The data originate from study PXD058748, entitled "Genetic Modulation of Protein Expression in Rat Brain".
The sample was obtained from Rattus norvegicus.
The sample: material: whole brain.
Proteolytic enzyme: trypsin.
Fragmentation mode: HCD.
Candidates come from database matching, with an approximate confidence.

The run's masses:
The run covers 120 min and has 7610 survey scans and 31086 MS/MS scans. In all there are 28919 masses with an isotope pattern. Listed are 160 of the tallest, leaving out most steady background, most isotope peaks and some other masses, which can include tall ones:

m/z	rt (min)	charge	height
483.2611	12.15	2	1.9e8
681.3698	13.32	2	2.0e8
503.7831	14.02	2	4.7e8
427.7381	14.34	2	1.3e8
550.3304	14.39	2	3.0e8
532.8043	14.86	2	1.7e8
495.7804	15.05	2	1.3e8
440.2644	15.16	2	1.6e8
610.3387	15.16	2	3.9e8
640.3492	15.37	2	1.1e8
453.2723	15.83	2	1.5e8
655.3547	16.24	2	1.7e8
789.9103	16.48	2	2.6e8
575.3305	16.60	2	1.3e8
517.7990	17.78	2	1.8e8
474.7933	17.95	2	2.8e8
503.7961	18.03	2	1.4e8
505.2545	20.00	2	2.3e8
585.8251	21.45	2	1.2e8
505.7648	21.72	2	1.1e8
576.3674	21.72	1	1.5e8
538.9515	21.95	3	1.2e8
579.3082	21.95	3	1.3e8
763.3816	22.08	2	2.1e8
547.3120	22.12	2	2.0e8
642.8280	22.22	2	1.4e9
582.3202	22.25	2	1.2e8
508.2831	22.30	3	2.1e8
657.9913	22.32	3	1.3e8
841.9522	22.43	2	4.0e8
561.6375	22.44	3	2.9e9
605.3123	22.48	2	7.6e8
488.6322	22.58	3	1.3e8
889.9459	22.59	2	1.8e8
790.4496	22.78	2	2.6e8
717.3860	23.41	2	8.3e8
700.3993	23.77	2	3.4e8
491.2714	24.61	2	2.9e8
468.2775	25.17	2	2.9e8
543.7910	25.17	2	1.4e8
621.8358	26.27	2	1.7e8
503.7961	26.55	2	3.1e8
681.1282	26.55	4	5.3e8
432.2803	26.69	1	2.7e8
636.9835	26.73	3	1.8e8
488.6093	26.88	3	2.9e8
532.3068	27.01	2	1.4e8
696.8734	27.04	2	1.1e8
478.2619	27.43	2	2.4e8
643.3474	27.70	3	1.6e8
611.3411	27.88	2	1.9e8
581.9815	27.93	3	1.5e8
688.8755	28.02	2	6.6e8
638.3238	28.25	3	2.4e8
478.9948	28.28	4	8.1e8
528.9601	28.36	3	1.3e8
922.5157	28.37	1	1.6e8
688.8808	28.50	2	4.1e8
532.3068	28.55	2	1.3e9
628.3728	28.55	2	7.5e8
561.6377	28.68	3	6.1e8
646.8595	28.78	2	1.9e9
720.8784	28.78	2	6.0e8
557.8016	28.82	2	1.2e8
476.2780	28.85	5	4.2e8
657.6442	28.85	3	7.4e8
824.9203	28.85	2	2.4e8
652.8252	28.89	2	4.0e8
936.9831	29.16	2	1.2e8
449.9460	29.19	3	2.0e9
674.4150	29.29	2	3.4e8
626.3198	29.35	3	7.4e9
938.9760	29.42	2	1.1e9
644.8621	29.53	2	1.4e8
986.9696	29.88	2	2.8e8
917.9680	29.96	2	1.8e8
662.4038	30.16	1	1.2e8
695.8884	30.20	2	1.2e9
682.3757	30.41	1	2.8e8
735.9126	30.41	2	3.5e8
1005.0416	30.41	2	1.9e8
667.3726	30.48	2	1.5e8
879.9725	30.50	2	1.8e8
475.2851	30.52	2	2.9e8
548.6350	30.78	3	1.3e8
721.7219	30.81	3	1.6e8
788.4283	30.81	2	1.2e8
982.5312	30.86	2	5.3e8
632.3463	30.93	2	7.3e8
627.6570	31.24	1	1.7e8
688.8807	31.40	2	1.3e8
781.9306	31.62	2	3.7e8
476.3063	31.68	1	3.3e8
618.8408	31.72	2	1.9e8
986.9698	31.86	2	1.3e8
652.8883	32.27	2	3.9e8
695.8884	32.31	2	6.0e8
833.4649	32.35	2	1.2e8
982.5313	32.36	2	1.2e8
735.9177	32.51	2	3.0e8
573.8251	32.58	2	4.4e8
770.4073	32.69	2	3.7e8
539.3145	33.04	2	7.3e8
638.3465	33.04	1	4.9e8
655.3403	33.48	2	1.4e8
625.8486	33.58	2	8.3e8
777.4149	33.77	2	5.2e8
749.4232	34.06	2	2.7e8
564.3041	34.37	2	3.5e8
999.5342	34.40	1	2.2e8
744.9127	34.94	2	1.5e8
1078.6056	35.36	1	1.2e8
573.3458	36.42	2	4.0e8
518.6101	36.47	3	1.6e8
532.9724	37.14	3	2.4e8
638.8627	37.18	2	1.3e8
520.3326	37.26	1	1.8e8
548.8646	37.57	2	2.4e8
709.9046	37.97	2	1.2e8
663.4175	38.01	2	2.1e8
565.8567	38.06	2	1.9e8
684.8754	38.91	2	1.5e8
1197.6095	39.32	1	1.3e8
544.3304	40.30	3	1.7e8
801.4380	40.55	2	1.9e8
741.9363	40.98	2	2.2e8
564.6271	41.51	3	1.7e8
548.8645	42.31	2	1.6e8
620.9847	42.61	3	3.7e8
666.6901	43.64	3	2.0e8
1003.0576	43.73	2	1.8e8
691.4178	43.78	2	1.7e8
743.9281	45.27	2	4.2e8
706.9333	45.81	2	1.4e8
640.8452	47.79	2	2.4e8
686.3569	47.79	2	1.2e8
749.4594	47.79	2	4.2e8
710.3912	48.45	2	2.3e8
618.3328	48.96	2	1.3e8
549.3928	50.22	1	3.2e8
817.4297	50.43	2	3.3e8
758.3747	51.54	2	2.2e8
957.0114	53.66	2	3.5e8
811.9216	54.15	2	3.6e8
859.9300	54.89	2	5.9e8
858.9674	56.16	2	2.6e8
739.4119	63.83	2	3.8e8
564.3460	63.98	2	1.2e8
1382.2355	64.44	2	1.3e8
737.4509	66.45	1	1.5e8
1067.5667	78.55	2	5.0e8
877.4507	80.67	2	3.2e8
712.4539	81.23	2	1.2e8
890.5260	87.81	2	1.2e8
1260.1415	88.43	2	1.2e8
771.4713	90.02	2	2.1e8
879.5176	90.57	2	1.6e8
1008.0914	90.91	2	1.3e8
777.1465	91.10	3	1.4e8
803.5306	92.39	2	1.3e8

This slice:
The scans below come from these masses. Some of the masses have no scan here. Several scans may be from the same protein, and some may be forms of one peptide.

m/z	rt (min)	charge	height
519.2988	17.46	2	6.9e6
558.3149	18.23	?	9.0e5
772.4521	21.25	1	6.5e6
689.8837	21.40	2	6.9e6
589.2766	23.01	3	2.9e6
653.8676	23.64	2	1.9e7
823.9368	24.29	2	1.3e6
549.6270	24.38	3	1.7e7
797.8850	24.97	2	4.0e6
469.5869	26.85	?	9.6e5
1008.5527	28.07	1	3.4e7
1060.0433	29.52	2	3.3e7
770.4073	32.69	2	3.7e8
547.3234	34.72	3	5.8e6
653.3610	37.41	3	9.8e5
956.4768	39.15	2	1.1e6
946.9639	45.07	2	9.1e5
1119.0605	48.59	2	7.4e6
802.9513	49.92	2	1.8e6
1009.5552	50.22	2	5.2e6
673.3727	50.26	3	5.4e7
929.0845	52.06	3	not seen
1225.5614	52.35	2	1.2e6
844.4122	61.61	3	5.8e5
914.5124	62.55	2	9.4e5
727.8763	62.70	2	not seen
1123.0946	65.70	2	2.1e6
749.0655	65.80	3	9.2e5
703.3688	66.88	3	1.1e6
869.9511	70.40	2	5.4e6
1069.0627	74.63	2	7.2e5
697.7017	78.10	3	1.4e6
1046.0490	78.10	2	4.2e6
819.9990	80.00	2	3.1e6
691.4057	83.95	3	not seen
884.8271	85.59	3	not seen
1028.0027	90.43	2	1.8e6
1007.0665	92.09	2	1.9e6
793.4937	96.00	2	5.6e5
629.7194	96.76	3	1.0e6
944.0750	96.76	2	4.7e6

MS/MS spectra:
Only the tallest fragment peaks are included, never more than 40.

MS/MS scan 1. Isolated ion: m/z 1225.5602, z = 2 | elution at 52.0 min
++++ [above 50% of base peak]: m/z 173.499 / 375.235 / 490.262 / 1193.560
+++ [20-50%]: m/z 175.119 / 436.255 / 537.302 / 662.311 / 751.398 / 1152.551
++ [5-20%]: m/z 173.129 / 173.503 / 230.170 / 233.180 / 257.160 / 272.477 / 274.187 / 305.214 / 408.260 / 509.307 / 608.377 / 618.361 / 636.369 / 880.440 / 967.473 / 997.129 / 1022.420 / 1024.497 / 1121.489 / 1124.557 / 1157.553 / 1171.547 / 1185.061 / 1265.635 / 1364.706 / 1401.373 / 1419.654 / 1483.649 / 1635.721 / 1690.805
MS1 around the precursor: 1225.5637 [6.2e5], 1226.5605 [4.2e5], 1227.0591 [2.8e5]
ID: [TMTpro]-MTVDESGQLVSC[Carbamidomethyl]SM[Oxidation]DDTVR
Est. probability: 99%
Ion assignments: y1 at 175.12 | y2 at 274.19 | y3 at 375.24 | y4 at 490.26 | y13 at 1483.65 | b1 at 436.26 | b2 at 537.30 | b3 at 636.37 | b4 at 751.40 | b5 at 880.44 | b6 at 967.47 | b7 at 1024.50 | b8 at 1152.55 | b9 at 1265.64 | b10 at 1364.71 | y2-NH3 at 257.16 | y9-CH4SO at 1022.42 | y10-CH4SO at 1121.49 | y13-CH4SO at 1419.65 | y15-CH4SO at 1635.72 | b3-H2O at 618.36 | a1 at 408.26 | a2 at 509.31 | a3 at 608.38 | a8 at 1124.56 | precursor-CH4SO++ at 1193.56 | cleaved tag at 305.21

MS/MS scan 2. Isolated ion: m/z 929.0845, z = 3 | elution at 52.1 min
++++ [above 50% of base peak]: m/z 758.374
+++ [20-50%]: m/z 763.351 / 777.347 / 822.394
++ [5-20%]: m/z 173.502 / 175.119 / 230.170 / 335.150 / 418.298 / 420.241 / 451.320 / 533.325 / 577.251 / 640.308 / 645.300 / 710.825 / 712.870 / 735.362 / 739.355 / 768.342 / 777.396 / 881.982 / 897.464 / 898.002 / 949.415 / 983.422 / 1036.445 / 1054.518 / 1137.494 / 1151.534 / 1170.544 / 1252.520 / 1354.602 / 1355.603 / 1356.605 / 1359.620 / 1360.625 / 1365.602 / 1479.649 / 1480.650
ID: [TMTpro]-DWESPYSHNLDTSADSVGNAC[Carbamidomethyl]R
Est. probability: 99%
Ion assignments: y1 at 175.12 | y2 at 335.15 | y5 at 577.25 | y7 at 763.35 | y9 at 949.42 | y10 at 1036.45 | y11 at 1137.49 | y12 at 1252.52 | y13 at 1365.60 | y14 at 1479.65 | b1 at 420.24 | b3 at 735.36 | b4 at 822.39 | b9++ at 710.83 | b7-H2O at 1151.53 | y14 isotope at 1480.65

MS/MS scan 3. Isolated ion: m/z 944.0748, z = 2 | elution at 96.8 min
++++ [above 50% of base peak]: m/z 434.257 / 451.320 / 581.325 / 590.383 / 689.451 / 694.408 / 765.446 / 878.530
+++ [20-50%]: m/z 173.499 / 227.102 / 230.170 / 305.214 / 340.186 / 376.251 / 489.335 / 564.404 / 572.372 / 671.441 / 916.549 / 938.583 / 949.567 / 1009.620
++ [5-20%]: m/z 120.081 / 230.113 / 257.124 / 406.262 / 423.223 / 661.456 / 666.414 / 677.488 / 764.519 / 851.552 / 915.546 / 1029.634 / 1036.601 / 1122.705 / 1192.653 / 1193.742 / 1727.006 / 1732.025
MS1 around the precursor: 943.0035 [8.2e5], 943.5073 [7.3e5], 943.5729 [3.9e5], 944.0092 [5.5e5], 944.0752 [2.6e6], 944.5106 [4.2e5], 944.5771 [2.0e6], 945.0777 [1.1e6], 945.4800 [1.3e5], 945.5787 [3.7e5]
ID: [TMTpro]-EFLALASSSLLK[TMTpro]
Est. probability: 99%
Ion assignments: y1 at 451.32 | y2 at 564.40 | y3 at 677.49 | y4 at 764.52 | y5 at 851.55 | y6 at 938.58 | y7 at 1009.62 | y8 at 1122.71 | y9 at 1193.74 | b1 at 434.26 | b2 at 581.33 | b3 at 694.41 | b4 at 765.45 | b5 at 878.53 | b6 at 949.57 | b7 at 1036.60 | b9-H2O at 1192.65 | a1 at 406.26 | a3 at 666.41 | imm. F at 120.08 | cleaved tag at 305.21

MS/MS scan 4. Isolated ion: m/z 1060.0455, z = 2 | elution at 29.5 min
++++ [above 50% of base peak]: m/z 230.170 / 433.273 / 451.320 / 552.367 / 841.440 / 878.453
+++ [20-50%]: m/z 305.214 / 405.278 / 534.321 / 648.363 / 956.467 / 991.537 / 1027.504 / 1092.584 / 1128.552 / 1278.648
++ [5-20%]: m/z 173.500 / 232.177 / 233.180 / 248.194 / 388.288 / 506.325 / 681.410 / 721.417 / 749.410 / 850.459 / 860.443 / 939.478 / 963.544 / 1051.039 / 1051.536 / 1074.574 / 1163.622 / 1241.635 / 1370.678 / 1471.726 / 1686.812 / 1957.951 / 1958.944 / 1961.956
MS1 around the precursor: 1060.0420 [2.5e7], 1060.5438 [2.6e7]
ID: [TMTpro]-QTNTELTADC[Carbamidomethyl]ETK[TMTpro]
Est. probability: 99%
Ion assignments: y1 at 451.32 | y2 at 552.37 | y3 at 681.41 | y4 at 841.44 | y5 at 956.47 | y6 at 1027.50 | y7 at 1128.55 | y8 at 1241.64 | y9 at 1370.68 | y10 at 1471.73 | y12 at 1686.81 | b1 at 433.27 | b2 at 534.32 | b3 at 648.36 | b4 at 749.41 | b5 at 878.45 | b6 at 991.54 | b7 at 1092.58 | b8 at 1163.62 | b9 at 1278.65 | b5-H2O at 860.44 | b7-H2O at 1074.57 | a1 at 405.28 | a2 at 506.33 | a4 at 721.42 | a5 at 850.46 | a6 at 963.54 | precursor-H2O++ at 1051.04 | precursor-NH3++ at 1051.54 | cleaved tag at 305.21

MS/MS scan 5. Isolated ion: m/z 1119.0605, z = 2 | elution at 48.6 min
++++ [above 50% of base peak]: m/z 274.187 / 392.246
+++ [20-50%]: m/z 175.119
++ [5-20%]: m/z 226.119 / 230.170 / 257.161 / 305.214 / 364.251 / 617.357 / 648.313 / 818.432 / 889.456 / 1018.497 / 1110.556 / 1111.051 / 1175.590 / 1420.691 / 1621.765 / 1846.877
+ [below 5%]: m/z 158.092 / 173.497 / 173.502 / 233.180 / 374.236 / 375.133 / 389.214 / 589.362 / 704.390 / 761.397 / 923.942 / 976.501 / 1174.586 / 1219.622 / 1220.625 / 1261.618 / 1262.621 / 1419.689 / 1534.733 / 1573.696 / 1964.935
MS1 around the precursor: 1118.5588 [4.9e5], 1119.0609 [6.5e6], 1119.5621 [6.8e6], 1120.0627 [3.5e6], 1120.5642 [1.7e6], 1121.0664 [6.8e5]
ID: [TMTpro]-SPQSNGTSGVEQIC[Carbamidomethyl]VDVR
Est. probability: 99%
Ion assignments: y1 at 175.12 | y2 at 274.19 | y3 at 389.21 | y5 at 648.31 | y6 at 761.40 | y7 at 889.46 | y8 at 1018.50 | y10 at 1174.59 | y11 at 1261.62 | y13 at 1419.69 | b1 at 392.25 | b3 at 617.36 | b4 at 704.39 | b5 at 818.43 | b7 at 976.50 | b10 at 1219.62 | y1-NH3 at 158.09 | y2-NH3 at 257.16 | a1 at 364.25 | a3 at 589.36 | precursor-NH3++ at 1110.56 | internal PQ at 226.12 | internal C[Carbamidomethyl]VD at 375.13 | cleaved tag at 305.21 | precursor-NH3++ isotope at 1111.05 | b10 isotope at 1220.63 | y11 isotope at 1262.62

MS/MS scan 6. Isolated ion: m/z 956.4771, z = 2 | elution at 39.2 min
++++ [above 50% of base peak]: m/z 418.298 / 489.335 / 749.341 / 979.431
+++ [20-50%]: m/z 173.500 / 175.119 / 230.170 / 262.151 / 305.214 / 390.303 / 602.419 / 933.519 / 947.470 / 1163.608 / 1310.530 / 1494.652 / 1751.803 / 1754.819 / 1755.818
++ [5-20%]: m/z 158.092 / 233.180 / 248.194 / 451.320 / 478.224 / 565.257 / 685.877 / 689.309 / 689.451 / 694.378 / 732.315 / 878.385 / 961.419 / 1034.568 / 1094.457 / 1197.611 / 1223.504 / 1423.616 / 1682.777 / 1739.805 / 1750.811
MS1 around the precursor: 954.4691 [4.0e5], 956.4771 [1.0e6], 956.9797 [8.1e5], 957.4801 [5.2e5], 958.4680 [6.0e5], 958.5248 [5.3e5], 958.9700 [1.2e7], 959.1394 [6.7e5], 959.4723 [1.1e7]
ID: [TMTpro]-LALSEDTEPSSSESR
Est. probability: 99%
Ion assignments: y1 at 175.12 | y2 at 262.15 | y4 at 478.22 | y5 at 565.26 | y7 at 749.34 | y8 at 878.39 | y9 at 979.43 | y10 at 1094.46 | y11 at 1223.50 | y12 at 1310.53 | y13 at 1423.62 | y14 at 1494.65 | b1 at 418.30 | b2 at 489.34 | b3 at 602.42 | b4 at 689.45 | b6 at 933.52 | b7 at 1034.57 | b8 at 1163.61 | y1-NH3 at 158.09 | y7-NH3 at 732.32 | y9-H2O at 961.42 | a1 at 390.30 | precursor-H2O++ at 947.47 | cleaved tag at 305.21

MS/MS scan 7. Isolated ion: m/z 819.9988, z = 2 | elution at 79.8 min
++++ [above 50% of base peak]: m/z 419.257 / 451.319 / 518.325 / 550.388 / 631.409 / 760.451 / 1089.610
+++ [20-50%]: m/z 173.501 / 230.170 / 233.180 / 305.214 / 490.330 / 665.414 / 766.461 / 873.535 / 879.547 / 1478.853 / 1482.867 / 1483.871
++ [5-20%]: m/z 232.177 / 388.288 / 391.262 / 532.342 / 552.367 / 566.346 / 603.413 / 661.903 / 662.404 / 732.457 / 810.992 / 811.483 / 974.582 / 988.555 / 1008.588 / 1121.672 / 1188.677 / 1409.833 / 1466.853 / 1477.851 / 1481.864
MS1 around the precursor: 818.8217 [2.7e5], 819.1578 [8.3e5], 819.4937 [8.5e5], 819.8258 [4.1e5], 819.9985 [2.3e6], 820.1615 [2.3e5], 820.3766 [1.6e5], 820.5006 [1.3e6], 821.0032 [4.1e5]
ID: [TMTpro]-NVLELTDVK[TMTpro]
Est. probability: 99%
Ion assignments: y1 at 451.32 | y2 at 550.39 | y3 at 665.41 | y4 at 766.46 | y5 at 879.55 | y6 at 1008.59 | y7 at 1121.67 | b1 at 419.26 | b2 at 518.33 | b3 at 631.41 | b4 at 760.45 | b5 at 873.54 | b6 at 974.58 | b7 at 1089.61 | b8 at 1188.68 | a1 at 391.26 | a2 at 490.33 | a3 at 603.41 | a4 at 732.46 | precursor-H2O++ at 810.99 | precursor-NH3++ at 811.48 | cleaved tag at 305.21

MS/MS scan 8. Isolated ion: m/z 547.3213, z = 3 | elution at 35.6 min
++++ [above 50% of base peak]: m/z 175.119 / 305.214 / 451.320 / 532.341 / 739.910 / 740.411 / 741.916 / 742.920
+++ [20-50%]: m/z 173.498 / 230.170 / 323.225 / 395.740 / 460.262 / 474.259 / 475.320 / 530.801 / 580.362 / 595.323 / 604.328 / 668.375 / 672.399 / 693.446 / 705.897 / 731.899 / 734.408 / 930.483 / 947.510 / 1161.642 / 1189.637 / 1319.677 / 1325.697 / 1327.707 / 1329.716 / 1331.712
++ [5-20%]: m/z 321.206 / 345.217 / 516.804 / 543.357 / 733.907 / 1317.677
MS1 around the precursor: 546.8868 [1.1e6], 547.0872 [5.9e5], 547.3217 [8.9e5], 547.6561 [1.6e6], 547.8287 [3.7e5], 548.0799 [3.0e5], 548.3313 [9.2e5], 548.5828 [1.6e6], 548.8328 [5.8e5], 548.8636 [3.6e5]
ID: [TMTpro]-RVEEELEK[TMTpro]
Est. probability: 99%
Ion assignments: y1 at 451.32 | y2 at 580.36 | y3 at 693.45 | b3++ at 345.22 | b5 at 947.51 | b5++ at 474.26 | b6++ at 530.80 | b7 at 1189.64 | b7++ at 595.32 | y7-H2O at 1161.64 | b2-NH3 at 543.36 | b3-NH3 at 672.40 | b5-NH3 at 930.48 | cleaved tag at 305.21

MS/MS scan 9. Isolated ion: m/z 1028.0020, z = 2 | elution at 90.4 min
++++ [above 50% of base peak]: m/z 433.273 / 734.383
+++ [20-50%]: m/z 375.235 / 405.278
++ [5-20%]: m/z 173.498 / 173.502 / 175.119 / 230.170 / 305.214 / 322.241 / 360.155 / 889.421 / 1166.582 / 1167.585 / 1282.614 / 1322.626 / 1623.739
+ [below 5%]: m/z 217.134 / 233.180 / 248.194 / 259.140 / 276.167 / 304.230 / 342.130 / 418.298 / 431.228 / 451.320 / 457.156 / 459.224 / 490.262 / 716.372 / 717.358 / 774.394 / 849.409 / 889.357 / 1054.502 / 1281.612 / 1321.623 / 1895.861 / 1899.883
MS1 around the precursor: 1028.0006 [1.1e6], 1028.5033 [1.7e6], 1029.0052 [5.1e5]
ID: [TMTpro]-QPEDDLGFDPFDVTR
Est. probability: 99%
Ion assignments: y1 at 175.12 | y2 at 276.17 | y3 at 375.24 | y4 at 490.26 | y6 at 734.38 | y7 at 849.41 | y10 at 1166.58 | y11 at 1281.61 | b1 at 433.27 | b4 at 774.39 | b5 at 889.42 | b9 at 1321.62 | y2-NH3 at 259.14 | y6-H2O at 716.37 | y6-NH3 at 717.36 | a1 at 405.28 | internal PED at 342.13 | internal FDP at 360.16 | internal PEDD at 457.16 | internal PFDV at 459.22 | cleaved tag at 305.21

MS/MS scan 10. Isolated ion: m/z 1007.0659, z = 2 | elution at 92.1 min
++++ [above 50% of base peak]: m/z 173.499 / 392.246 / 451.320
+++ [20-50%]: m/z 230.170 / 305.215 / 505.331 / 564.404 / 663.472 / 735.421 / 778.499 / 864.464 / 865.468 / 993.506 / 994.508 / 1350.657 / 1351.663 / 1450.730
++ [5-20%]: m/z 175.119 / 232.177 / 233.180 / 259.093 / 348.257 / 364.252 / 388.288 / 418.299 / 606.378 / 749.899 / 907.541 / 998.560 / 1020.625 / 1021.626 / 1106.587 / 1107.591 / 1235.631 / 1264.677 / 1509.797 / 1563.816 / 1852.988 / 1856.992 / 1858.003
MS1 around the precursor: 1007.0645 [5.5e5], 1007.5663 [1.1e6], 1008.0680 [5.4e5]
ID: [TMTpro]-SLTEEEIEDVLK[TMTpro]
Est. probability: 99%
Ion assignments: y1 at 451.32 | y2 at 564.40 | y3 at 663.47 | y4 at 778.50 | y5 at 907.54 | y6 at 1020.63 | b1 at 392.25 | b2 at 505.33 | b3 at 606.38 | b4 at 735.42 | b5 at 864.46 | b6 at 993.51 | b7 at 1106.59 | b8 at 1235.63 | b9 at 1350.66 | a1 at 364.25 | precursor-NH3++ at 998.56 | internal EE at 259.09 | cleaved tag at 305.22 | b5 isotope at 865.47 | b6 isotope at 994.51 | y6 isotope at 1021.63

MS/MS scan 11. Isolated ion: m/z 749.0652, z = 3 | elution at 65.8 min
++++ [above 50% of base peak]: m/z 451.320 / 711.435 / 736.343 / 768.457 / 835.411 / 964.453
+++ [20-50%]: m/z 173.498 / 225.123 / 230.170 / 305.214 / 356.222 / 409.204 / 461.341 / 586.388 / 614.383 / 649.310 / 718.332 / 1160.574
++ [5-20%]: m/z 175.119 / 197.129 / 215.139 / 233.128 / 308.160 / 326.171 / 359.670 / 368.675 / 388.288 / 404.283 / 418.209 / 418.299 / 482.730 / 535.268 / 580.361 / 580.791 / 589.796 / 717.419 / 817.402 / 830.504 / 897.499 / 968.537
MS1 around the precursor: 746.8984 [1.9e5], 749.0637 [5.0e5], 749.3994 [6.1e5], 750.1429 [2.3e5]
ID: [TMTpro]-DDNSVELTVAEGPYK[TMTpro]
Est. probability: 99%
Ion assignments: y1 at 451.32 | y2 at 614.38 | y3 at 711.44 | y3++ at 356.22 | y4 at 768.46 | y5 at 897.50 | y6 at 968.54 | b2 at 535.27 | b3 at 649.31 | b4 at 736.34 | b5 at 835.41 | b6 at 964.45 | b4-H2O at 718.33 | b5-H2O at 817.40 | b8-H2O at 1160.57 | internal LT-H2O at 197.13 | internal LT at 215.14 | cleaved tag at 305.21

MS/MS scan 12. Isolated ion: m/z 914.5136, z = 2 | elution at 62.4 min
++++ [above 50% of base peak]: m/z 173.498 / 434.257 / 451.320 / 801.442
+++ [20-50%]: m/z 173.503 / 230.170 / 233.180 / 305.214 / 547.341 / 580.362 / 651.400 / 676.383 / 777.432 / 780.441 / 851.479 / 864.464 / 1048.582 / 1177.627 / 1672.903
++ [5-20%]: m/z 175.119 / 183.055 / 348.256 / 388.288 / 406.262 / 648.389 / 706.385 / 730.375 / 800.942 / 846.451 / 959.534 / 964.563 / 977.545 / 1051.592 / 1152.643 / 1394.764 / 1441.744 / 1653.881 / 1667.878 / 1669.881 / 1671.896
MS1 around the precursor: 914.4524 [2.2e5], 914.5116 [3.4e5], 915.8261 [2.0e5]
ID: [TMTpro]-ELETSLAEAEK[TMTpro]
Est. probability: 99%
Ion assignments: y1 at 451.32 | y2 at 580.36 | y3 at 651.40 | y4 at 780.44 | y5 at 851.48 | y6 at 964.56 | y7 at 1051.59 | y8 at 1152.64 | y10 at 1394.76 | b1 at 434.26 | b2 at 547.34 | b3 at 676.38 | b4 at 777.43 | b5 at 864.46 | b6 at 977.55 | b7 at 1048.58 | b8 at 1177.63 | b5-H2O at 846.45 | b6-H2O at 959.53 | a1 at 406.26 | a3 at 648.39 | cleaved tag at 305.21

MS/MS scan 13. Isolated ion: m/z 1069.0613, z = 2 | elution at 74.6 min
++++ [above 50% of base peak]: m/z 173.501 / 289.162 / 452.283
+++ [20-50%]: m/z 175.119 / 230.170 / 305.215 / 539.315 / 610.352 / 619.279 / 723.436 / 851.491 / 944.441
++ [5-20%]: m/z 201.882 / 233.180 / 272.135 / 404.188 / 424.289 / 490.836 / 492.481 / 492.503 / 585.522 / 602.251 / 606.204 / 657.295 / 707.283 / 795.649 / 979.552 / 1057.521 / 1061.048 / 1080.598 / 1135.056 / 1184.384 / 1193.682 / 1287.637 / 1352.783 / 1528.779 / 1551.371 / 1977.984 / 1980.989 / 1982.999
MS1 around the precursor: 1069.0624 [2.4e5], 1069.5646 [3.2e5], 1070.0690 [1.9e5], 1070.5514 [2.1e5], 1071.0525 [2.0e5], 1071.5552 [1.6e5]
ID: [TMTpro]-FSALQQTLPVENTDNR
Est. probability: 99%
Ion assignments: y1 at 175.12 | y2 at 289.16 | y3 at 404.19 | y5 at 619.28 | y8 at 944.44 | y9 at 1057.52 | b1 at 452.28 | b2 at 539.32 | b3 at 610.35 | b4 at 723.44 | b5 at 851.49 | b6 at 979.55 | b7 at 1080.60 | b8 at 1193.68 | y2-NH3 at 272.14 | y5-NH3 at 602.25 | a1 at 424.29 | cleaved tag at 305.22

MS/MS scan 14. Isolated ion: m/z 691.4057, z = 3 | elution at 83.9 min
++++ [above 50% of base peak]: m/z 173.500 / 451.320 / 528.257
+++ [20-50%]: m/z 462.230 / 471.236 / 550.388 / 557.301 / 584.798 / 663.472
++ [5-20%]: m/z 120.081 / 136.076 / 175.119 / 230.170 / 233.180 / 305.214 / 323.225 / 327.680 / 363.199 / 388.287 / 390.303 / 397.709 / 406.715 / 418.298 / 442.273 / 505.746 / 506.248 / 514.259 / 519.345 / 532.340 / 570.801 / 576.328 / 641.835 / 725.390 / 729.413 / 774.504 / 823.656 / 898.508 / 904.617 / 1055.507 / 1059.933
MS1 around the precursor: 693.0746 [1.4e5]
ID: [TMTpro]-HDPASENILQLVK[TMTpro]
Est. probability: 99%
Ion assignments: y1 at 451.32 | y2 at 550.39 | y3 at 663.47 | y5 at 904.62 | b1 at 442.27 | b2 at 557.30 | b3++ at 327.68 | b4 at 725.39 | b4++ at 363.20 | b5++ at 406.72 | b6++ at 471.24 | b7 at 1055.51 | b7++ at 528.26 | b8++ at 584.80 | y4-NH3 at 774.50 | b5-H2O++ at 397.71 | b6-H2O++ at 462.23 | cleaved tag at 305.21

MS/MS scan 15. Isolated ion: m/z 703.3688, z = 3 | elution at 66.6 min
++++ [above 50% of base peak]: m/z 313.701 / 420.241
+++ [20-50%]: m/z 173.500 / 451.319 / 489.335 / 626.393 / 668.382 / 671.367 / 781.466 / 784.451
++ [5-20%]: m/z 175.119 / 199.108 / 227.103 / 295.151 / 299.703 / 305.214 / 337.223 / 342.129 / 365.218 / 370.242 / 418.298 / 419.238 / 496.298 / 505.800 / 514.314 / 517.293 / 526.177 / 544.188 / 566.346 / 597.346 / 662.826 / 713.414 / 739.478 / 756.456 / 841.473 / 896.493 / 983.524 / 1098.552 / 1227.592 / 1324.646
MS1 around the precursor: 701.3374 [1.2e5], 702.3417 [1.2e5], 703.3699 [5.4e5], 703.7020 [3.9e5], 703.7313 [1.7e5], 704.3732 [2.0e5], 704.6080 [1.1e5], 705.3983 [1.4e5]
ID: [TMTpro]-DPPGLPEDSDLATALHR
Est. probability: 99%
Ion assignments: y1 at 175.12 | y4 at 496.30 | y5 at 597.35 | y6 at 668.38 | y7 at 781.47 | y8 at 896.49 | y9 at 983.52 | y10 at 1098.55 | y11 at 1227.59 | y12 at 1324.65 | y12++ at 662.83 | b1 at 420.24 | b2 at 517.29 | b4 at 671.37 | b5 at 784.45 | y2-NH3 at 295.15 | a5 at 756.46 | internal PE-CO at 199.11 | internal PE at 227.10 | internal PED at 342.13 | internal PPGL at 365.22 | internal PEDSD at 544.19 | cleaved tag at 305.21

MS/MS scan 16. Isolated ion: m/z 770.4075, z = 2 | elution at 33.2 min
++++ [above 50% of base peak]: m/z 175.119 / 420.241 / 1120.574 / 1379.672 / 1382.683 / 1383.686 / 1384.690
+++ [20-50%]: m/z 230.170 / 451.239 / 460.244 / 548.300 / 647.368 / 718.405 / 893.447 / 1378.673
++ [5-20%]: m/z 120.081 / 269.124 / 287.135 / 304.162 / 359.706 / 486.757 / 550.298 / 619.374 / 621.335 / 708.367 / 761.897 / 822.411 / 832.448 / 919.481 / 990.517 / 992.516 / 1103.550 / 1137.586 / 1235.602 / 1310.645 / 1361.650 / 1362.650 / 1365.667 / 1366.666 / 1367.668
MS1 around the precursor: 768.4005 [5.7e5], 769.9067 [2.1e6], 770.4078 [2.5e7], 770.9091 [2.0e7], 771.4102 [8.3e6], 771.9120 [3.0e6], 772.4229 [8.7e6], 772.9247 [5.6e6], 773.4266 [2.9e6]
ID: [TMTpro]-DQVANSAFVER
Est. probability: 99%
Ion assignments: y1 at 175.12 | y2 at 304.16 | y4 at 550.30 | y5 at 621.34 | y6 at 708.37 | y7 at 822.41 | y8 at 893.45 | y9 at 992.52 | y10 at 1120.57 | b1 at 420.24 | b2 at 548.30 | b3 at 647.37 | b4 at 718.41 | b5 at 832.45 | b6 at 919.48 | b7 at 990.52 | b8 at 1137.59 | y2-NH3 at 287.14 | y10-NH3 at 1103.55 | a3 at 619.37 | precursor-NH3++ at 761.90 | imm. F at 120.08

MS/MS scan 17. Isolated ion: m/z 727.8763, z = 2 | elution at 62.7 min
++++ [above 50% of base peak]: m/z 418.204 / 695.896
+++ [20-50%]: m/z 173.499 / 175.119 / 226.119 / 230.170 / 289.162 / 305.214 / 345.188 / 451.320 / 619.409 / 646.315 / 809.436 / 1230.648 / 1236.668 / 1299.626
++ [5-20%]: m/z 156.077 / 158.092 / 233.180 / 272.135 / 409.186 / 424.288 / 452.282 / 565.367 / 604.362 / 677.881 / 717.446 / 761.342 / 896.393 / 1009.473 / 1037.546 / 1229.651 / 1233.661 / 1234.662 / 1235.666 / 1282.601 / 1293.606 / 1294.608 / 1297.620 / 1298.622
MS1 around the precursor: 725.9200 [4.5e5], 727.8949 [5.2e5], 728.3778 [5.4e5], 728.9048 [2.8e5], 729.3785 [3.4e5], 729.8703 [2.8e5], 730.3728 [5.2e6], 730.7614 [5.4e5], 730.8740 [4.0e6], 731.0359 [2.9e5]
ID: [TMTpro]-FIEDLDENR
Est. probability: 99%
Ion assignments: y1 at 175.12 | y2 at 289.16 | y3 at 418.20 | y5 at 646.32 | y6 at 761.34 | b1 at 452.28 | b2 at 565.37 | b4 at 809.44 | b6 at 1037.55 | y1-NH3 at 158.09 | y2-NH3 at 272.14 | a1 at 424.29 | cleaved tag at 305.21

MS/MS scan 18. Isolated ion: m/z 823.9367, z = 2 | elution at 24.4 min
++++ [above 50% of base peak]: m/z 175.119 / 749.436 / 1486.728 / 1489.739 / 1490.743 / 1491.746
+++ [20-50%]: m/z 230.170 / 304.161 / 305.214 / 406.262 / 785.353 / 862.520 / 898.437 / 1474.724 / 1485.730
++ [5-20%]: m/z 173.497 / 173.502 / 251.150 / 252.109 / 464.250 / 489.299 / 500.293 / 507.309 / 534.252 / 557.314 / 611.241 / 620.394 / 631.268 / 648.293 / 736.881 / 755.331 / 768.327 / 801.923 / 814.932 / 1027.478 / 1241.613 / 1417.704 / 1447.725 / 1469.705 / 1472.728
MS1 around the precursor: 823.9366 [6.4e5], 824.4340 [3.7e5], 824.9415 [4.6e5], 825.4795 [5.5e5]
ID: [TMTpro]-TTLEIHNTEER
Est. probability: 99%
Ion assignments: y1 at 175.12 | y2 at 304.16 | y4 at 534.25 | y5 at 648.29 | y6 at 785.35 | y7 at 898.44 | y8 at 1027.48 | y10 at 1241.61 | b1 at 406.26 | b2 at 507.31 | b3 at 620.39 | b4 at 749.44 | b5 at 862.52 | b6++ at 500.29 | b7++ at 557.31 | b10++ at 736.88 | y5-NH3 at 631.27 | y6-NH3 at 768.33 | b2-H2O at 489.30 | precursor-H2O++ at 814.93 | internal IH at 251.15 | internal HN at 252.11 | cleaved tag at 305.21

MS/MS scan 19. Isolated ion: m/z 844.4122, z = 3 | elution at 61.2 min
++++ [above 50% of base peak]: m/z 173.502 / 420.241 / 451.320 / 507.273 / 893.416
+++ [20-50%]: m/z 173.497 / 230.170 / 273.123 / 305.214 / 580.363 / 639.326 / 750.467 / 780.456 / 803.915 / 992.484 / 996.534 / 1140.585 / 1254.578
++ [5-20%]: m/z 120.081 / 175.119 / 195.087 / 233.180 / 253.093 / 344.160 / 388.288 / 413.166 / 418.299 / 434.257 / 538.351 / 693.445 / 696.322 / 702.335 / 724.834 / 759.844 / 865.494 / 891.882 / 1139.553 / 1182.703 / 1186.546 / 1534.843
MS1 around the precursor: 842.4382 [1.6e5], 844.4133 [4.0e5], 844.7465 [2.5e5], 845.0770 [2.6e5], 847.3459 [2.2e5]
ID: [TMTpro]-DSPSSDVFDHGSMDGLEK[TMTpro]
Est. probability: 99%
Ion assignments: y1 at 451.32 | y2 at 580.36 | y3 at 693.45 | y4 at 750.47 | y5 at 865.49 | y6 at 996.53 | y8 at 1140.59 | y9++ at 639.33 | b1 at 420.24 | b2 at 507.27 | b6 at 893.42 | b7 at 992.48 | b8 at 1139.55 | b9 at 1254.58 | b10++ at 696.32 | b11++ at 724.83 | internal HG at 195.09 | internal DH at 253.09 | imm. F at 120.08 | cleaved tag at 305.21

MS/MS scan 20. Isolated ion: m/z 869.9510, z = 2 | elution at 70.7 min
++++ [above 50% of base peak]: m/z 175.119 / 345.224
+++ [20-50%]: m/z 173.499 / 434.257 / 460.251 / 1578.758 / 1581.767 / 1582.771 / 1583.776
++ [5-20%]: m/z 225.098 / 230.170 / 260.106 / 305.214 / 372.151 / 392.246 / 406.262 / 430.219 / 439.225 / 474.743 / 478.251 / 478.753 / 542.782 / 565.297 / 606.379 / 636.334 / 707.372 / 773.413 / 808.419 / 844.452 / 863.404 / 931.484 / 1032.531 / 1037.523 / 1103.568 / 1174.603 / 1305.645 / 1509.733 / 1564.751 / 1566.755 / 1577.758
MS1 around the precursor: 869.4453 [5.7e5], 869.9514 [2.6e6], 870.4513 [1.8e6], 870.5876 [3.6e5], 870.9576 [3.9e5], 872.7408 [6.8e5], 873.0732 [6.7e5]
ID: [TMTpro]-EMAATSAAIEDAVR
Est. probability: 99%
Ion assignments: y1 at 175.12 | y3 at 345.22 | y4 at 460.25 | y7 at 773.41 | y8 at 844.45 | y9 at 931.48 | y10 at 1032.53 | y11 at 1103.57 | y12 at 1174.60 | y13 at 1305.65 | b1 at 434.26 | b2 at 565.30 | b3 at 636.33 | b4 at 707.37 | b5 at 808.42 | b8 at 1037.52 | a1 at 406.26 | cleaved tag at 305.21

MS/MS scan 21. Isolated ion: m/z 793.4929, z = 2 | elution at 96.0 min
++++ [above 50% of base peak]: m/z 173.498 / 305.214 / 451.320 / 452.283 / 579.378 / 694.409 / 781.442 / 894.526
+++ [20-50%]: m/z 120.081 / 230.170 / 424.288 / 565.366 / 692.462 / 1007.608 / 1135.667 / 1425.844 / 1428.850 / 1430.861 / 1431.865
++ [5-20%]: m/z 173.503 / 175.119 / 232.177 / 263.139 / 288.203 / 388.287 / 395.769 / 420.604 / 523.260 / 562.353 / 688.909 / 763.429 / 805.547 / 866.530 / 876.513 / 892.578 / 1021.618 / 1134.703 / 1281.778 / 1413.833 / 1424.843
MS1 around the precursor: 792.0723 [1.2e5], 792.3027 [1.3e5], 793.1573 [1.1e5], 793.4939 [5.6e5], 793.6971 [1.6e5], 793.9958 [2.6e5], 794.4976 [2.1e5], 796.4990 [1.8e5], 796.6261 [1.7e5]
ID: [TMTpro]-FLESLLQK[TMTpro]
Est. probability: 99%
Ion assignments: y1 at 451.32 | y2 at 579.38 | y3 at 692.46 | y4 at 805.55 | y5 at 892.58 | y6 at 1021.62 | y7 at 1134.70 | b1 at 452.28 | b2 at 565.37 | b3 at 694.41 | b4 at 781.44 | b5 at 894.53 | b6 at 1007.61 | b7 at 1135.67 | y2-NH3 at 562.35 | b4-H2O at 763.43 | b5-H2O at 876.51 | a1 at 424.29 | a5 at 866.53 | imm. F at 120.08 | cleaved tag at 305.21

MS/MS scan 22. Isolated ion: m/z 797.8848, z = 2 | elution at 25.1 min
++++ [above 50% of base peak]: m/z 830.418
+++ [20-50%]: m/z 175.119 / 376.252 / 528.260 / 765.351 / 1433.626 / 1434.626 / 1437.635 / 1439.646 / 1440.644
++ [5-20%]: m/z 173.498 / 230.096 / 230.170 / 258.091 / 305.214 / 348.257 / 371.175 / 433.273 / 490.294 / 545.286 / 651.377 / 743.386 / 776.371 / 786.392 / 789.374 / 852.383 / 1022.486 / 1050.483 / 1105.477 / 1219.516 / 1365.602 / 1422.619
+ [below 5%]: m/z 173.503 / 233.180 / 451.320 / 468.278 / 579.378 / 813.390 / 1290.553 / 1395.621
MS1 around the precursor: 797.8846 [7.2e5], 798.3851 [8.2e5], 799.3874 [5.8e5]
ID: [TMTpro]-ANC[Carbamidomethyl]DSPTPC[Carbamidomethyl]LR
Est. probability: 99%
Ion assignments: y1 at 175.12 | y4 at 545.29 | y6 at 743.39 | y7 at 830.42 | y9 at 1105.48 | y10 at 1219.52 | b1 at 376.25 | b2 at 490.29 | b4 at 765.35 | b5 at 852.38 | b7 at 1050.48 | y4-NH3 at 528.26 | y7-NH3 at 813.39 | a1 at 348.26 | a7 at 1022.49 | precursor-NH3++ at 789.37 | internal PC[Carbamidomethyl]-CO at 230.10 | internal PC[Carbamidomethyl] at 258.09 | internal PC[Carbamidomethyl]L at 371.18 | cleaved tag at 305.21

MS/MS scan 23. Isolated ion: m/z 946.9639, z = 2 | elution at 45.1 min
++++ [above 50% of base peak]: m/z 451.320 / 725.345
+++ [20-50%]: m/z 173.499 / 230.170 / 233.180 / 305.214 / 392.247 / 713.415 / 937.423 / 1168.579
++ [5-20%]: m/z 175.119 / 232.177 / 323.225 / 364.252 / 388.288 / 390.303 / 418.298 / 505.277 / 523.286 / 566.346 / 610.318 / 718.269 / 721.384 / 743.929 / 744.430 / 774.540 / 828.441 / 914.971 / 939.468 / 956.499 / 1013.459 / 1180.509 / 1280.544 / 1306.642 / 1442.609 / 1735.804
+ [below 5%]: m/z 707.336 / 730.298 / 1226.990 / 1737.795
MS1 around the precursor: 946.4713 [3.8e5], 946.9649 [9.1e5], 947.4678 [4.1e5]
ID: [TMTpro]-SMSDPDQDFDK[TMTpro]
Est. probability: 99%
Ion assignments: y1 at 451.32 | y2 at 566.35 | y3 at 713.42 | y4 at 828.44 | y5 at 956.50 | y7 at 1168.58 | b1 at 392.25 | b2 at 523.29 | b3 at 610.32 | b4 at 725.35 | b6 at 937.42 | b8 at 1180.51 | b10 at 1442.61 | y5-NH3 at 939.47 | b2-H2O at 505.28 | b4-H2O at 707.34 | a1 at 364.25 | internal PDQDFD at 718.27 | cleaved tag at 305.21

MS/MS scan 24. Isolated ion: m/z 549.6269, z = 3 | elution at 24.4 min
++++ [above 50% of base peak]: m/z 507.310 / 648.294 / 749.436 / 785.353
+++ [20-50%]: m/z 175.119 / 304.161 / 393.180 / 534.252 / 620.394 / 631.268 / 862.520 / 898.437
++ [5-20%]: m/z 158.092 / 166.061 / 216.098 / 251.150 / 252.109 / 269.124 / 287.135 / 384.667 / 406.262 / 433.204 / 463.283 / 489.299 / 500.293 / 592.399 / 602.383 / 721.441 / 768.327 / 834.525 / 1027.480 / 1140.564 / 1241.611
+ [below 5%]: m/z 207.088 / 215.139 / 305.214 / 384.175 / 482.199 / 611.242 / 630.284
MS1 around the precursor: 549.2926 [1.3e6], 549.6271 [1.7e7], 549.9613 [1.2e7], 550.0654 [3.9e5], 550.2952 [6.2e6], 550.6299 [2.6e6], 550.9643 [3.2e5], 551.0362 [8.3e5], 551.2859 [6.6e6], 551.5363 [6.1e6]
The same neutral mass as scan 18, at another charge and at about the same time. The peaks in common include that scan's y1, y2, y4, y5, y6, y7, y8 and y10.
ID: [TMTpro]-TTLEIHNTEER
Est. probability: 99%
Ion assignments: y1 at 175.12 | y2 at 304.16 | y3 at 433.20 | y4 at 534.25 | y5 at 648.29 | y6 at 785.35 | y6++ at 393.18 | y7 at 898.44 | y8 at 1027.48 | y9 at 1140.56 | y10 at 1241.61 | b1 at 406.26 | b2 at 507.31 | b3 at 620.39 | b4 at 749.44 | b5 at 862.52 | b6++ at 500.29 | y1-NH3 at 158.09 | y2-NH3 at 287.14 | y5-H2O at 630.28 | y5-NH3 at 631.27 | y6-NH3 at 768.33 | y6-H2O++ at 384.18 | y6-NH3++ at 384.67 | b2-H2O at 489.30 | b3-H2O at 602.38 | a3 at 592.40 | a4 at 721.44 | a5 at 834.53 | internal TL at 215.14 | internal NT at 216.10 | internal IH at 251.15 | internal HN at 252.11 | internal HNTE at 482.20 | cleaved tag at 305.21

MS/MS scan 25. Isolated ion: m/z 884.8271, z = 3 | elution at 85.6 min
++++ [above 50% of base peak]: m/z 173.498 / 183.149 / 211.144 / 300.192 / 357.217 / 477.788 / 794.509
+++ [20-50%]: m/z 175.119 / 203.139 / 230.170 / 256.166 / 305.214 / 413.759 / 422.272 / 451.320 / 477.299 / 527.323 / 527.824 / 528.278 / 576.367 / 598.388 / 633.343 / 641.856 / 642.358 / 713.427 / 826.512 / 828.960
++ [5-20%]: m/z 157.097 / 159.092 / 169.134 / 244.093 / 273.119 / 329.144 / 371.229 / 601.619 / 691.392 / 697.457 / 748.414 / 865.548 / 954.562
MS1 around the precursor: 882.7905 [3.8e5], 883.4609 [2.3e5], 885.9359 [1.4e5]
ID: [TMTpro]-ATVHIQVNDVNEYAPVFK[TMTpro]
Est. probability: 99%
Ion assignments: y1 at 451.32 | y2 at 598.39 | y3 at 697.46 | y4 at 794.51 | y5 at 865.55 | b2 at 477.30 | b3 at 576.37 | b4 at 713.43 | b4++ at 357.22 | b5 at 826.51 | b5++ at 413.76 | b6 at 954.56 | b6++ at 477.79 | b7++ at 527.32 | b9++ at 641.86 | b10++ at 691.39 | b11++ at 748.41 | b9-NH3++ at 633.34 | internal NE at 244.09 | internal VND at 329.14 | cleaved tag at 305.21 | b9++ isotope at 642.36

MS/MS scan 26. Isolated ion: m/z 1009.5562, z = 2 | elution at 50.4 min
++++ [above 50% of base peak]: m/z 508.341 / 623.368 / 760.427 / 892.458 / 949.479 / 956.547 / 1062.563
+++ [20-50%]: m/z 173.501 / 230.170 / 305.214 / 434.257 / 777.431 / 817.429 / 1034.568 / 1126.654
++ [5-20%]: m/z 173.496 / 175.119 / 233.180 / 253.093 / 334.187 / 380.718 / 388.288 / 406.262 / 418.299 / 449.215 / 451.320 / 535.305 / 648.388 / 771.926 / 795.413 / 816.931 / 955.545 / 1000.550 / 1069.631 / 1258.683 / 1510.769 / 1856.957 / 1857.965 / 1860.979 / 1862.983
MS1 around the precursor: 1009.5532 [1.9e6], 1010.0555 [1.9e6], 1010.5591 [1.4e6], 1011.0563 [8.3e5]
ID: [TMTpro]-ETLEDGLPVHDGK[TMTpro]
Est. probability: 99%
Ion assignments: y1 at 451.32 | y2 at 508.34 | y3 at 623.37 | y4 at 760.43 | y6 at 956.55 | y7 at 1069.63 | y8 at 1126.65 | b1 at 434.26 | b2 at 535.31 | b3 at 648.39 | b4 at 777.43 | b5 at 892.46 | b6 at 949.48 | b7 at 1062.56 | b9 at 1258.68 | b11 at 1510.77 | a1 at 406.26 | a7 at 1034.57 | precursor-H2O++ at 1000.55 | internal HD at 253.09 | internal PVH at 334.19 | internal PVHD at 449.22 | cleaved tag at 305.21

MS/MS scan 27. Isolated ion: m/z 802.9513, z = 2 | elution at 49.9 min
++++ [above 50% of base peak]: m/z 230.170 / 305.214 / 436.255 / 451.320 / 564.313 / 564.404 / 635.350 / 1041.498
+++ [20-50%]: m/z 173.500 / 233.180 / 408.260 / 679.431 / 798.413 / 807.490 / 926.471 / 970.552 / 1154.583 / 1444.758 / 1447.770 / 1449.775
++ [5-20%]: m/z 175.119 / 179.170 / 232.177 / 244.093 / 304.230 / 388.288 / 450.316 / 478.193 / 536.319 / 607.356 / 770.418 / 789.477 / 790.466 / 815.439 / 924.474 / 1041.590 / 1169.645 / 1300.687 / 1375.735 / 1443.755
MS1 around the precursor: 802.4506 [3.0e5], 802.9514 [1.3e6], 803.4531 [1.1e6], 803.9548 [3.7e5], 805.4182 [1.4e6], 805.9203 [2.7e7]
ID: [TMTpro]-MQAYQDIK[TMTpro]
Est. probability: 99%
Ion assignments: y1 at 451.32 | y2 at 564.40 | y3 at 679.43 | y4 at 807.49 | y5 at 970.55 | y6 at 1041.59 | y7 at 1169.65 | b1 at 436.26 | b2 at 564.31 | b3 at 635.35 | b4 at 798.41 | b5 at 926.47 | b6 at 1041.50 | b7 at 1154.58 | y4-H2O at 789.48 | y4-NH3 at 790.47 | a1 at 408.26 | a2 at 536.32 | a3 at 607.36 | a4 at 770.42 | internal QD at 244.09 | internal AYQD at 478.19 | cleaved tag at 305.21

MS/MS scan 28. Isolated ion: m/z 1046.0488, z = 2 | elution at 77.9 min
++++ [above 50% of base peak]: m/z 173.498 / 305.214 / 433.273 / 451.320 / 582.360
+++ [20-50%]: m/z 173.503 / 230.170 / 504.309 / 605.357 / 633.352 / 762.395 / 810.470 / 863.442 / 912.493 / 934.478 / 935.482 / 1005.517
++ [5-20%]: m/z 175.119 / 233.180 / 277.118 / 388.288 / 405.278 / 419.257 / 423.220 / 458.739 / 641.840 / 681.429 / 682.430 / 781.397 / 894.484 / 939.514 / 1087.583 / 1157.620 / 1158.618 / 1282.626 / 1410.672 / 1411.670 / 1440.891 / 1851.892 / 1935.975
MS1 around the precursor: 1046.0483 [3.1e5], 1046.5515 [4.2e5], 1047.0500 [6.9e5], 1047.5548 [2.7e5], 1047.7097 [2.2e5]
ID: [TMTpro]-QAEETAAFEEVMK[TMTpro]
Est. probability: 99%
Ion assignments: y1 at 451.32 | y2 at 582.36 | y3 at 681.43 | y4 at 810.47 | y5 at 939.51 | y7 at 1157.62 | b1 at 433.27 | b2 at 504.31 | b3 at 633.35 | b4 at 762.40 | b5 at 863.44 | b6 at 934.48 | b7 at 1005.52 | b10 at 1410.67 | a1 at 405.28 | a3 at 605.36 | internal FE at 277.12 | cleaved tag at 305.21 | b6 isotope at 935.48 | b10 isotope at 1411.67

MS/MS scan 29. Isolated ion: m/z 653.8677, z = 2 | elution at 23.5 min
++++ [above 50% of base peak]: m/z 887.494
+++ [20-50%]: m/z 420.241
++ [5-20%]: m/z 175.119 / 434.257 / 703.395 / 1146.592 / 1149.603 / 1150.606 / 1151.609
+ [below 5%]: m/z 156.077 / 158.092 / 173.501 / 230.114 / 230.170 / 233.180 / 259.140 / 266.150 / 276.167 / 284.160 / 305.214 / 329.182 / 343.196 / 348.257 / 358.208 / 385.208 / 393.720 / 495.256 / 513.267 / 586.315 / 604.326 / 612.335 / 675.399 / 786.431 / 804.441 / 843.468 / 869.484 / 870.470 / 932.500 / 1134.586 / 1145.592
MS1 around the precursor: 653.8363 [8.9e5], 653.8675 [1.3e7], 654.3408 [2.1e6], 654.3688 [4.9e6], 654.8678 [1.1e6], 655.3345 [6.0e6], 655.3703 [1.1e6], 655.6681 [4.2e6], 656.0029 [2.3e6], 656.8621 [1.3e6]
ID: [TMTpro]-DPSVTQVTR
Est. probability: 99%
Ion assignments: y1 at 175.12 | y2 at 276.17 | y8 at 887.49 | b1 at 420.24 | b3 at 604.33 | b4 at 703.40 | b5 at 804.44 | b6 at 932.50 | y1-NH3 at 158.09 | y2-NH3 at 259.14 | y3-NH3 at 358.21 | y8-H2O at 869.48 | y8-NH3 at 870.47 | b3-H2O at 586.32 | b5-H2O at 786.43 | a4 at 675.40 | internal TQ at 230.11 | internal PSV-H2O at 266.15 | internal PSV at 284.16 | internal VTQ at 329.18 | internal PSVT at 385.21 | internal PSVTQ at 513.27 | internal PSVTQV at 612.34 | cleaved tag at 305.21

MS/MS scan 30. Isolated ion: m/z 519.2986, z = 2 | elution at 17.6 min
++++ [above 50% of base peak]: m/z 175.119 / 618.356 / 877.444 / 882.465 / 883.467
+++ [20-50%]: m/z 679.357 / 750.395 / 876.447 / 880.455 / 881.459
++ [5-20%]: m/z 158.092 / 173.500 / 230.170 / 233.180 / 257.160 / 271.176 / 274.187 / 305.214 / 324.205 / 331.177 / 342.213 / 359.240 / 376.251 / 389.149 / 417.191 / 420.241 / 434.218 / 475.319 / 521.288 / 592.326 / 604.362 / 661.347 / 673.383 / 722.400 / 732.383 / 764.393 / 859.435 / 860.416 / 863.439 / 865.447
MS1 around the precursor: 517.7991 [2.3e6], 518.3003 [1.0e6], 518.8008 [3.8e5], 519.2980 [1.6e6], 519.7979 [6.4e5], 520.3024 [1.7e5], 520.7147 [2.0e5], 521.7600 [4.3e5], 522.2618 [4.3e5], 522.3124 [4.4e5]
ID: [TMTpro]-DTASALR
Est. probability: 99%
Ion assignments: y1 at 175.12 | y3 at 359.24 | y6 at 618.36 | b1 at 420.24 | b2 at 521.29 | b3 at 592.33 | b4 at 679.36 | b5 at 750.40 | y1-NH3 at 158.09 | y2-NH3 at 271.18 | y3-NH3 at 342.21 | b4-H2O at 661.35 | b5-H2O at 732.38 | a5 at 722.40 | cleaved tag at 305.21

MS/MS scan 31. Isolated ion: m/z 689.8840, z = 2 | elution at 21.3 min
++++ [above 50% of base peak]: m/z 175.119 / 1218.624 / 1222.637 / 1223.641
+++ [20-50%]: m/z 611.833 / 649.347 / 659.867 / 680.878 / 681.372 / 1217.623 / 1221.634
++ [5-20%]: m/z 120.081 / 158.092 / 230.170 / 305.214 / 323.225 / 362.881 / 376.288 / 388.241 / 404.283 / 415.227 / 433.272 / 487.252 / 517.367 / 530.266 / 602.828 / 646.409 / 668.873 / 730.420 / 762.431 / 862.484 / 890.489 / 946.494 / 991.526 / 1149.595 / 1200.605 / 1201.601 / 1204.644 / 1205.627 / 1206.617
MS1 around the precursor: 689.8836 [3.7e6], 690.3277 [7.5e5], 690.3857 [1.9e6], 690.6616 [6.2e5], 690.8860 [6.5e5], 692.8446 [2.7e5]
ID: [TMTpro]-VLESEEGRR
Est. probability: 99%
Ion assignments: y1 at 175.12 | y3 at 388.24 | b1 at 404.28 | b2 at 517.37 | b3 at 646.41 | b5 at 862.48 | b6 at 991.53 | b8 at 1204.64 | b8++ at 602.83 | y1-NH3 at 158.09 | a1 at 376.29 | precursor-H2O++ at 680.88 | precursor-NH3++ at 681.37 | cleaved tag at 305.21

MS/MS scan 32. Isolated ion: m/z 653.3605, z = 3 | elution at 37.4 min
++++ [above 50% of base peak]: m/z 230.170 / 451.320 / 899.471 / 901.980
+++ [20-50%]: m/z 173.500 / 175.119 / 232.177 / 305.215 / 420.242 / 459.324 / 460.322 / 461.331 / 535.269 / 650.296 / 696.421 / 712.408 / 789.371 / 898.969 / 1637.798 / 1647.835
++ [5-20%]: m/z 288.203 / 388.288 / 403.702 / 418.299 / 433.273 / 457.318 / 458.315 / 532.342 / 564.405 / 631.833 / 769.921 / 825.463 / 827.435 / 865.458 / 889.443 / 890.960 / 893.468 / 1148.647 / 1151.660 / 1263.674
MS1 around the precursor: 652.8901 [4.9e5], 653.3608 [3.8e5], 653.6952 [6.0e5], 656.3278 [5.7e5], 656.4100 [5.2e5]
ID: [TMTpro]-DDDRITLEGSTK[TMTpro]
Est. probability: 99%
Ion assignments: y1 at 451.32 | y4 at 696.42 | y5 at 825.46 | y10++ at 712.41 | y11++ at 769.92 | b1 at 420.24 | b2 at 535.27 | b3 at 650.30 | b4++ at 403.70 | b8++ at 631.83 | b4-NH3 at 789.37 | cleaved tag at 305.22

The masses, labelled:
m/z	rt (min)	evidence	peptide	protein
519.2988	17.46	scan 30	[TMTpro]-DTASALR	Ephx2
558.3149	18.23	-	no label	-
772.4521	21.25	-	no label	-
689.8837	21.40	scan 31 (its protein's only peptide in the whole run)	[TMTpro]-VLESEEGRR	Smpd3 (rests on one peptide)
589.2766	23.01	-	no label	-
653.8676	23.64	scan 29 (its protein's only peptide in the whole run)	[TMTpro]-DPSVTQVTR	Scamp1 (rests on one peptide)
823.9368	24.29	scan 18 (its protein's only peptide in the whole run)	[TMTpro]-TTLEIHNTEER	Ptpn9 (rests on one peptide)
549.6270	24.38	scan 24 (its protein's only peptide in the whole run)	[TMTpro]-TTLEIHNTEER	Ptpn9 (rests on one peptide)
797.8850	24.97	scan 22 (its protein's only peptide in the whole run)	[TMTpro]-ANC[Carbamidomethyl]DSPTPC[Carbamidomethyl]LR	C8a (rests on one peptide)
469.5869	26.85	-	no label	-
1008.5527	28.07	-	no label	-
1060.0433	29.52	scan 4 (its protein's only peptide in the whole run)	[TMTpro]-QTNTELTADC[Carbamidomethyl]ETK[TMTpro]	T-kininogen 2 (P08932) (rests on one peptide)
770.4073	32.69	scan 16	[TMTpro]-DQVANSAFVER	Hsp90aa1
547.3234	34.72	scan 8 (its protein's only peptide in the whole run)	[TMTpro]-RVEEELEK[TMTpro]	Arglu1 (rests on one peptide)
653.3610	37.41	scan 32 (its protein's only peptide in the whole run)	[TMTpro]-DDDRITLEGSTK[TMTpro]	Scn4b (rests on one peptide)
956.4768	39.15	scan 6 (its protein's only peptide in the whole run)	[TMTpro]-LALSEDTEPSSSESR	Fam171a2 (rests on one peptide)
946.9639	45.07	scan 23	[TMTpro]-SMSDPDQDFDK[TMTpro]	Cdc42bpb
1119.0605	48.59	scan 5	[TMTpro]-SPQSNGTSGVEQIC[Carbamidomethyl]VDVR	Gpm6b
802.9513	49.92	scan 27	[TMTpro]-MQAYQDIK[TMTpro]	Gpm6b
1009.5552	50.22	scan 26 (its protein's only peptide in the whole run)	[TMTpro]-ETLEDGLPVHDGK[TMTpro]	Hmox2 (rests on one peptide)
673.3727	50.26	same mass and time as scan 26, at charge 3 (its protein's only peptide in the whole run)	[TMTpro]-ETLEDGLPVHDGK[TMTpro]	Hmox2 (rests on one peptide)
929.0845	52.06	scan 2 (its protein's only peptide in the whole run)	[TMTpro]-DWESPYSHNLDTSADSVGNAC[Carbamidomethyl]R	Pld3 (rests on one peptide)
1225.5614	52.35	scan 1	[TMTpro]-MTVDESGQLVSC[Carbamidomethyl]SM[Oxidation]DDTVR	Wdr1
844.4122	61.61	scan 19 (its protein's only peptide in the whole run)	[TMTpro]-DSPSSDVFDHGSMDGLEK[TMTpro]	Ank3 (rests on one peptide)
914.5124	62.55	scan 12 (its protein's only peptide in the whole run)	[TMTpro]-ELETSLAEAEK[TMTpro]	Golgb1 (rests on one peptide)
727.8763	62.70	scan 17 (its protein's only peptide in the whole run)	[TMTpro]-FIEDLDENR	Il1rapl1 (rests on one peptide)
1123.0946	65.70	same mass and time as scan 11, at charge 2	[TMTpro]-DDNSVELTVAEGPYK[TMTpro]	Ganab
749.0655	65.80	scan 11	[TMTpro]-DDNSVELTVAEGPYK[TMTpro]	Ganab
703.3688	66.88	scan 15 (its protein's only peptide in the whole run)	[TMTpro]-DPPGLPEDSDLATALHR	Trak2 (rests on one peptide)
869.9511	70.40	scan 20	[TMTpro]-EMAATSAAIEDAVR	Hip1r
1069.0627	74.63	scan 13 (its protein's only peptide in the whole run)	[TMTpro]-FSALQQTLPVENTDNR	Eif4g1 (rests on one peptide)
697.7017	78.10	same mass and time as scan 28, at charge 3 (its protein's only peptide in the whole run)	[TMTpro]-QAEETAAFEEVMK[TMTpro]	Crtc1 (rests on one peptide)
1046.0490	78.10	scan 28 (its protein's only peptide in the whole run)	[TMTpro]-QAEETAAFEEVMK[TMTpro]	Crtc1 (rests on one peptide)
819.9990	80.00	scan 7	[TMTpro]-NVLELTDVK[TMTpro]	Ptprs
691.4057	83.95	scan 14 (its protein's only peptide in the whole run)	[TMTpro]-HDPASENILQLVK[TMTpro]	Prkd1 (rests on one peptide)
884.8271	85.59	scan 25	[TMTpro]-ATVHIQVNDVNEYAPVFK[TMTpro]	Clstn1
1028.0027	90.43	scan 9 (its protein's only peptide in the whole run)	[TMTpro]-QPEDDLGFDPFDVTR	Cnot4 (rests on one peptide)
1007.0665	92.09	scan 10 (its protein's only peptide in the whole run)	[TMTpro]-SLTEEEIEDVLK[TMTpro]	Nat2 (or a close relative) (rests on one peptide)
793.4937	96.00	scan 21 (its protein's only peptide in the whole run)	[TMTpro]-FLESLLQK[TMTpro]	Znfx1 (rests on one peptide)
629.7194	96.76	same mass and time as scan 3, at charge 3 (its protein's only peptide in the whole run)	[TMTpro]-EFLALASSSLLK[TMTpro]	Nckap1 (rests on one peptide)
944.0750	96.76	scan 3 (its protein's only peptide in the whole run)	[TMTpro]-EFLALASSSLLK[TMTpro]	Nckap1 (rests on one peptide)

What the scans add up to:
- Scans 5 and 27: 2 peptides of Glycoprotein m6b (Gpm6b, A0A0G2JZB8). These scans cover residues 213-230 and 299-306 of its 328 residues.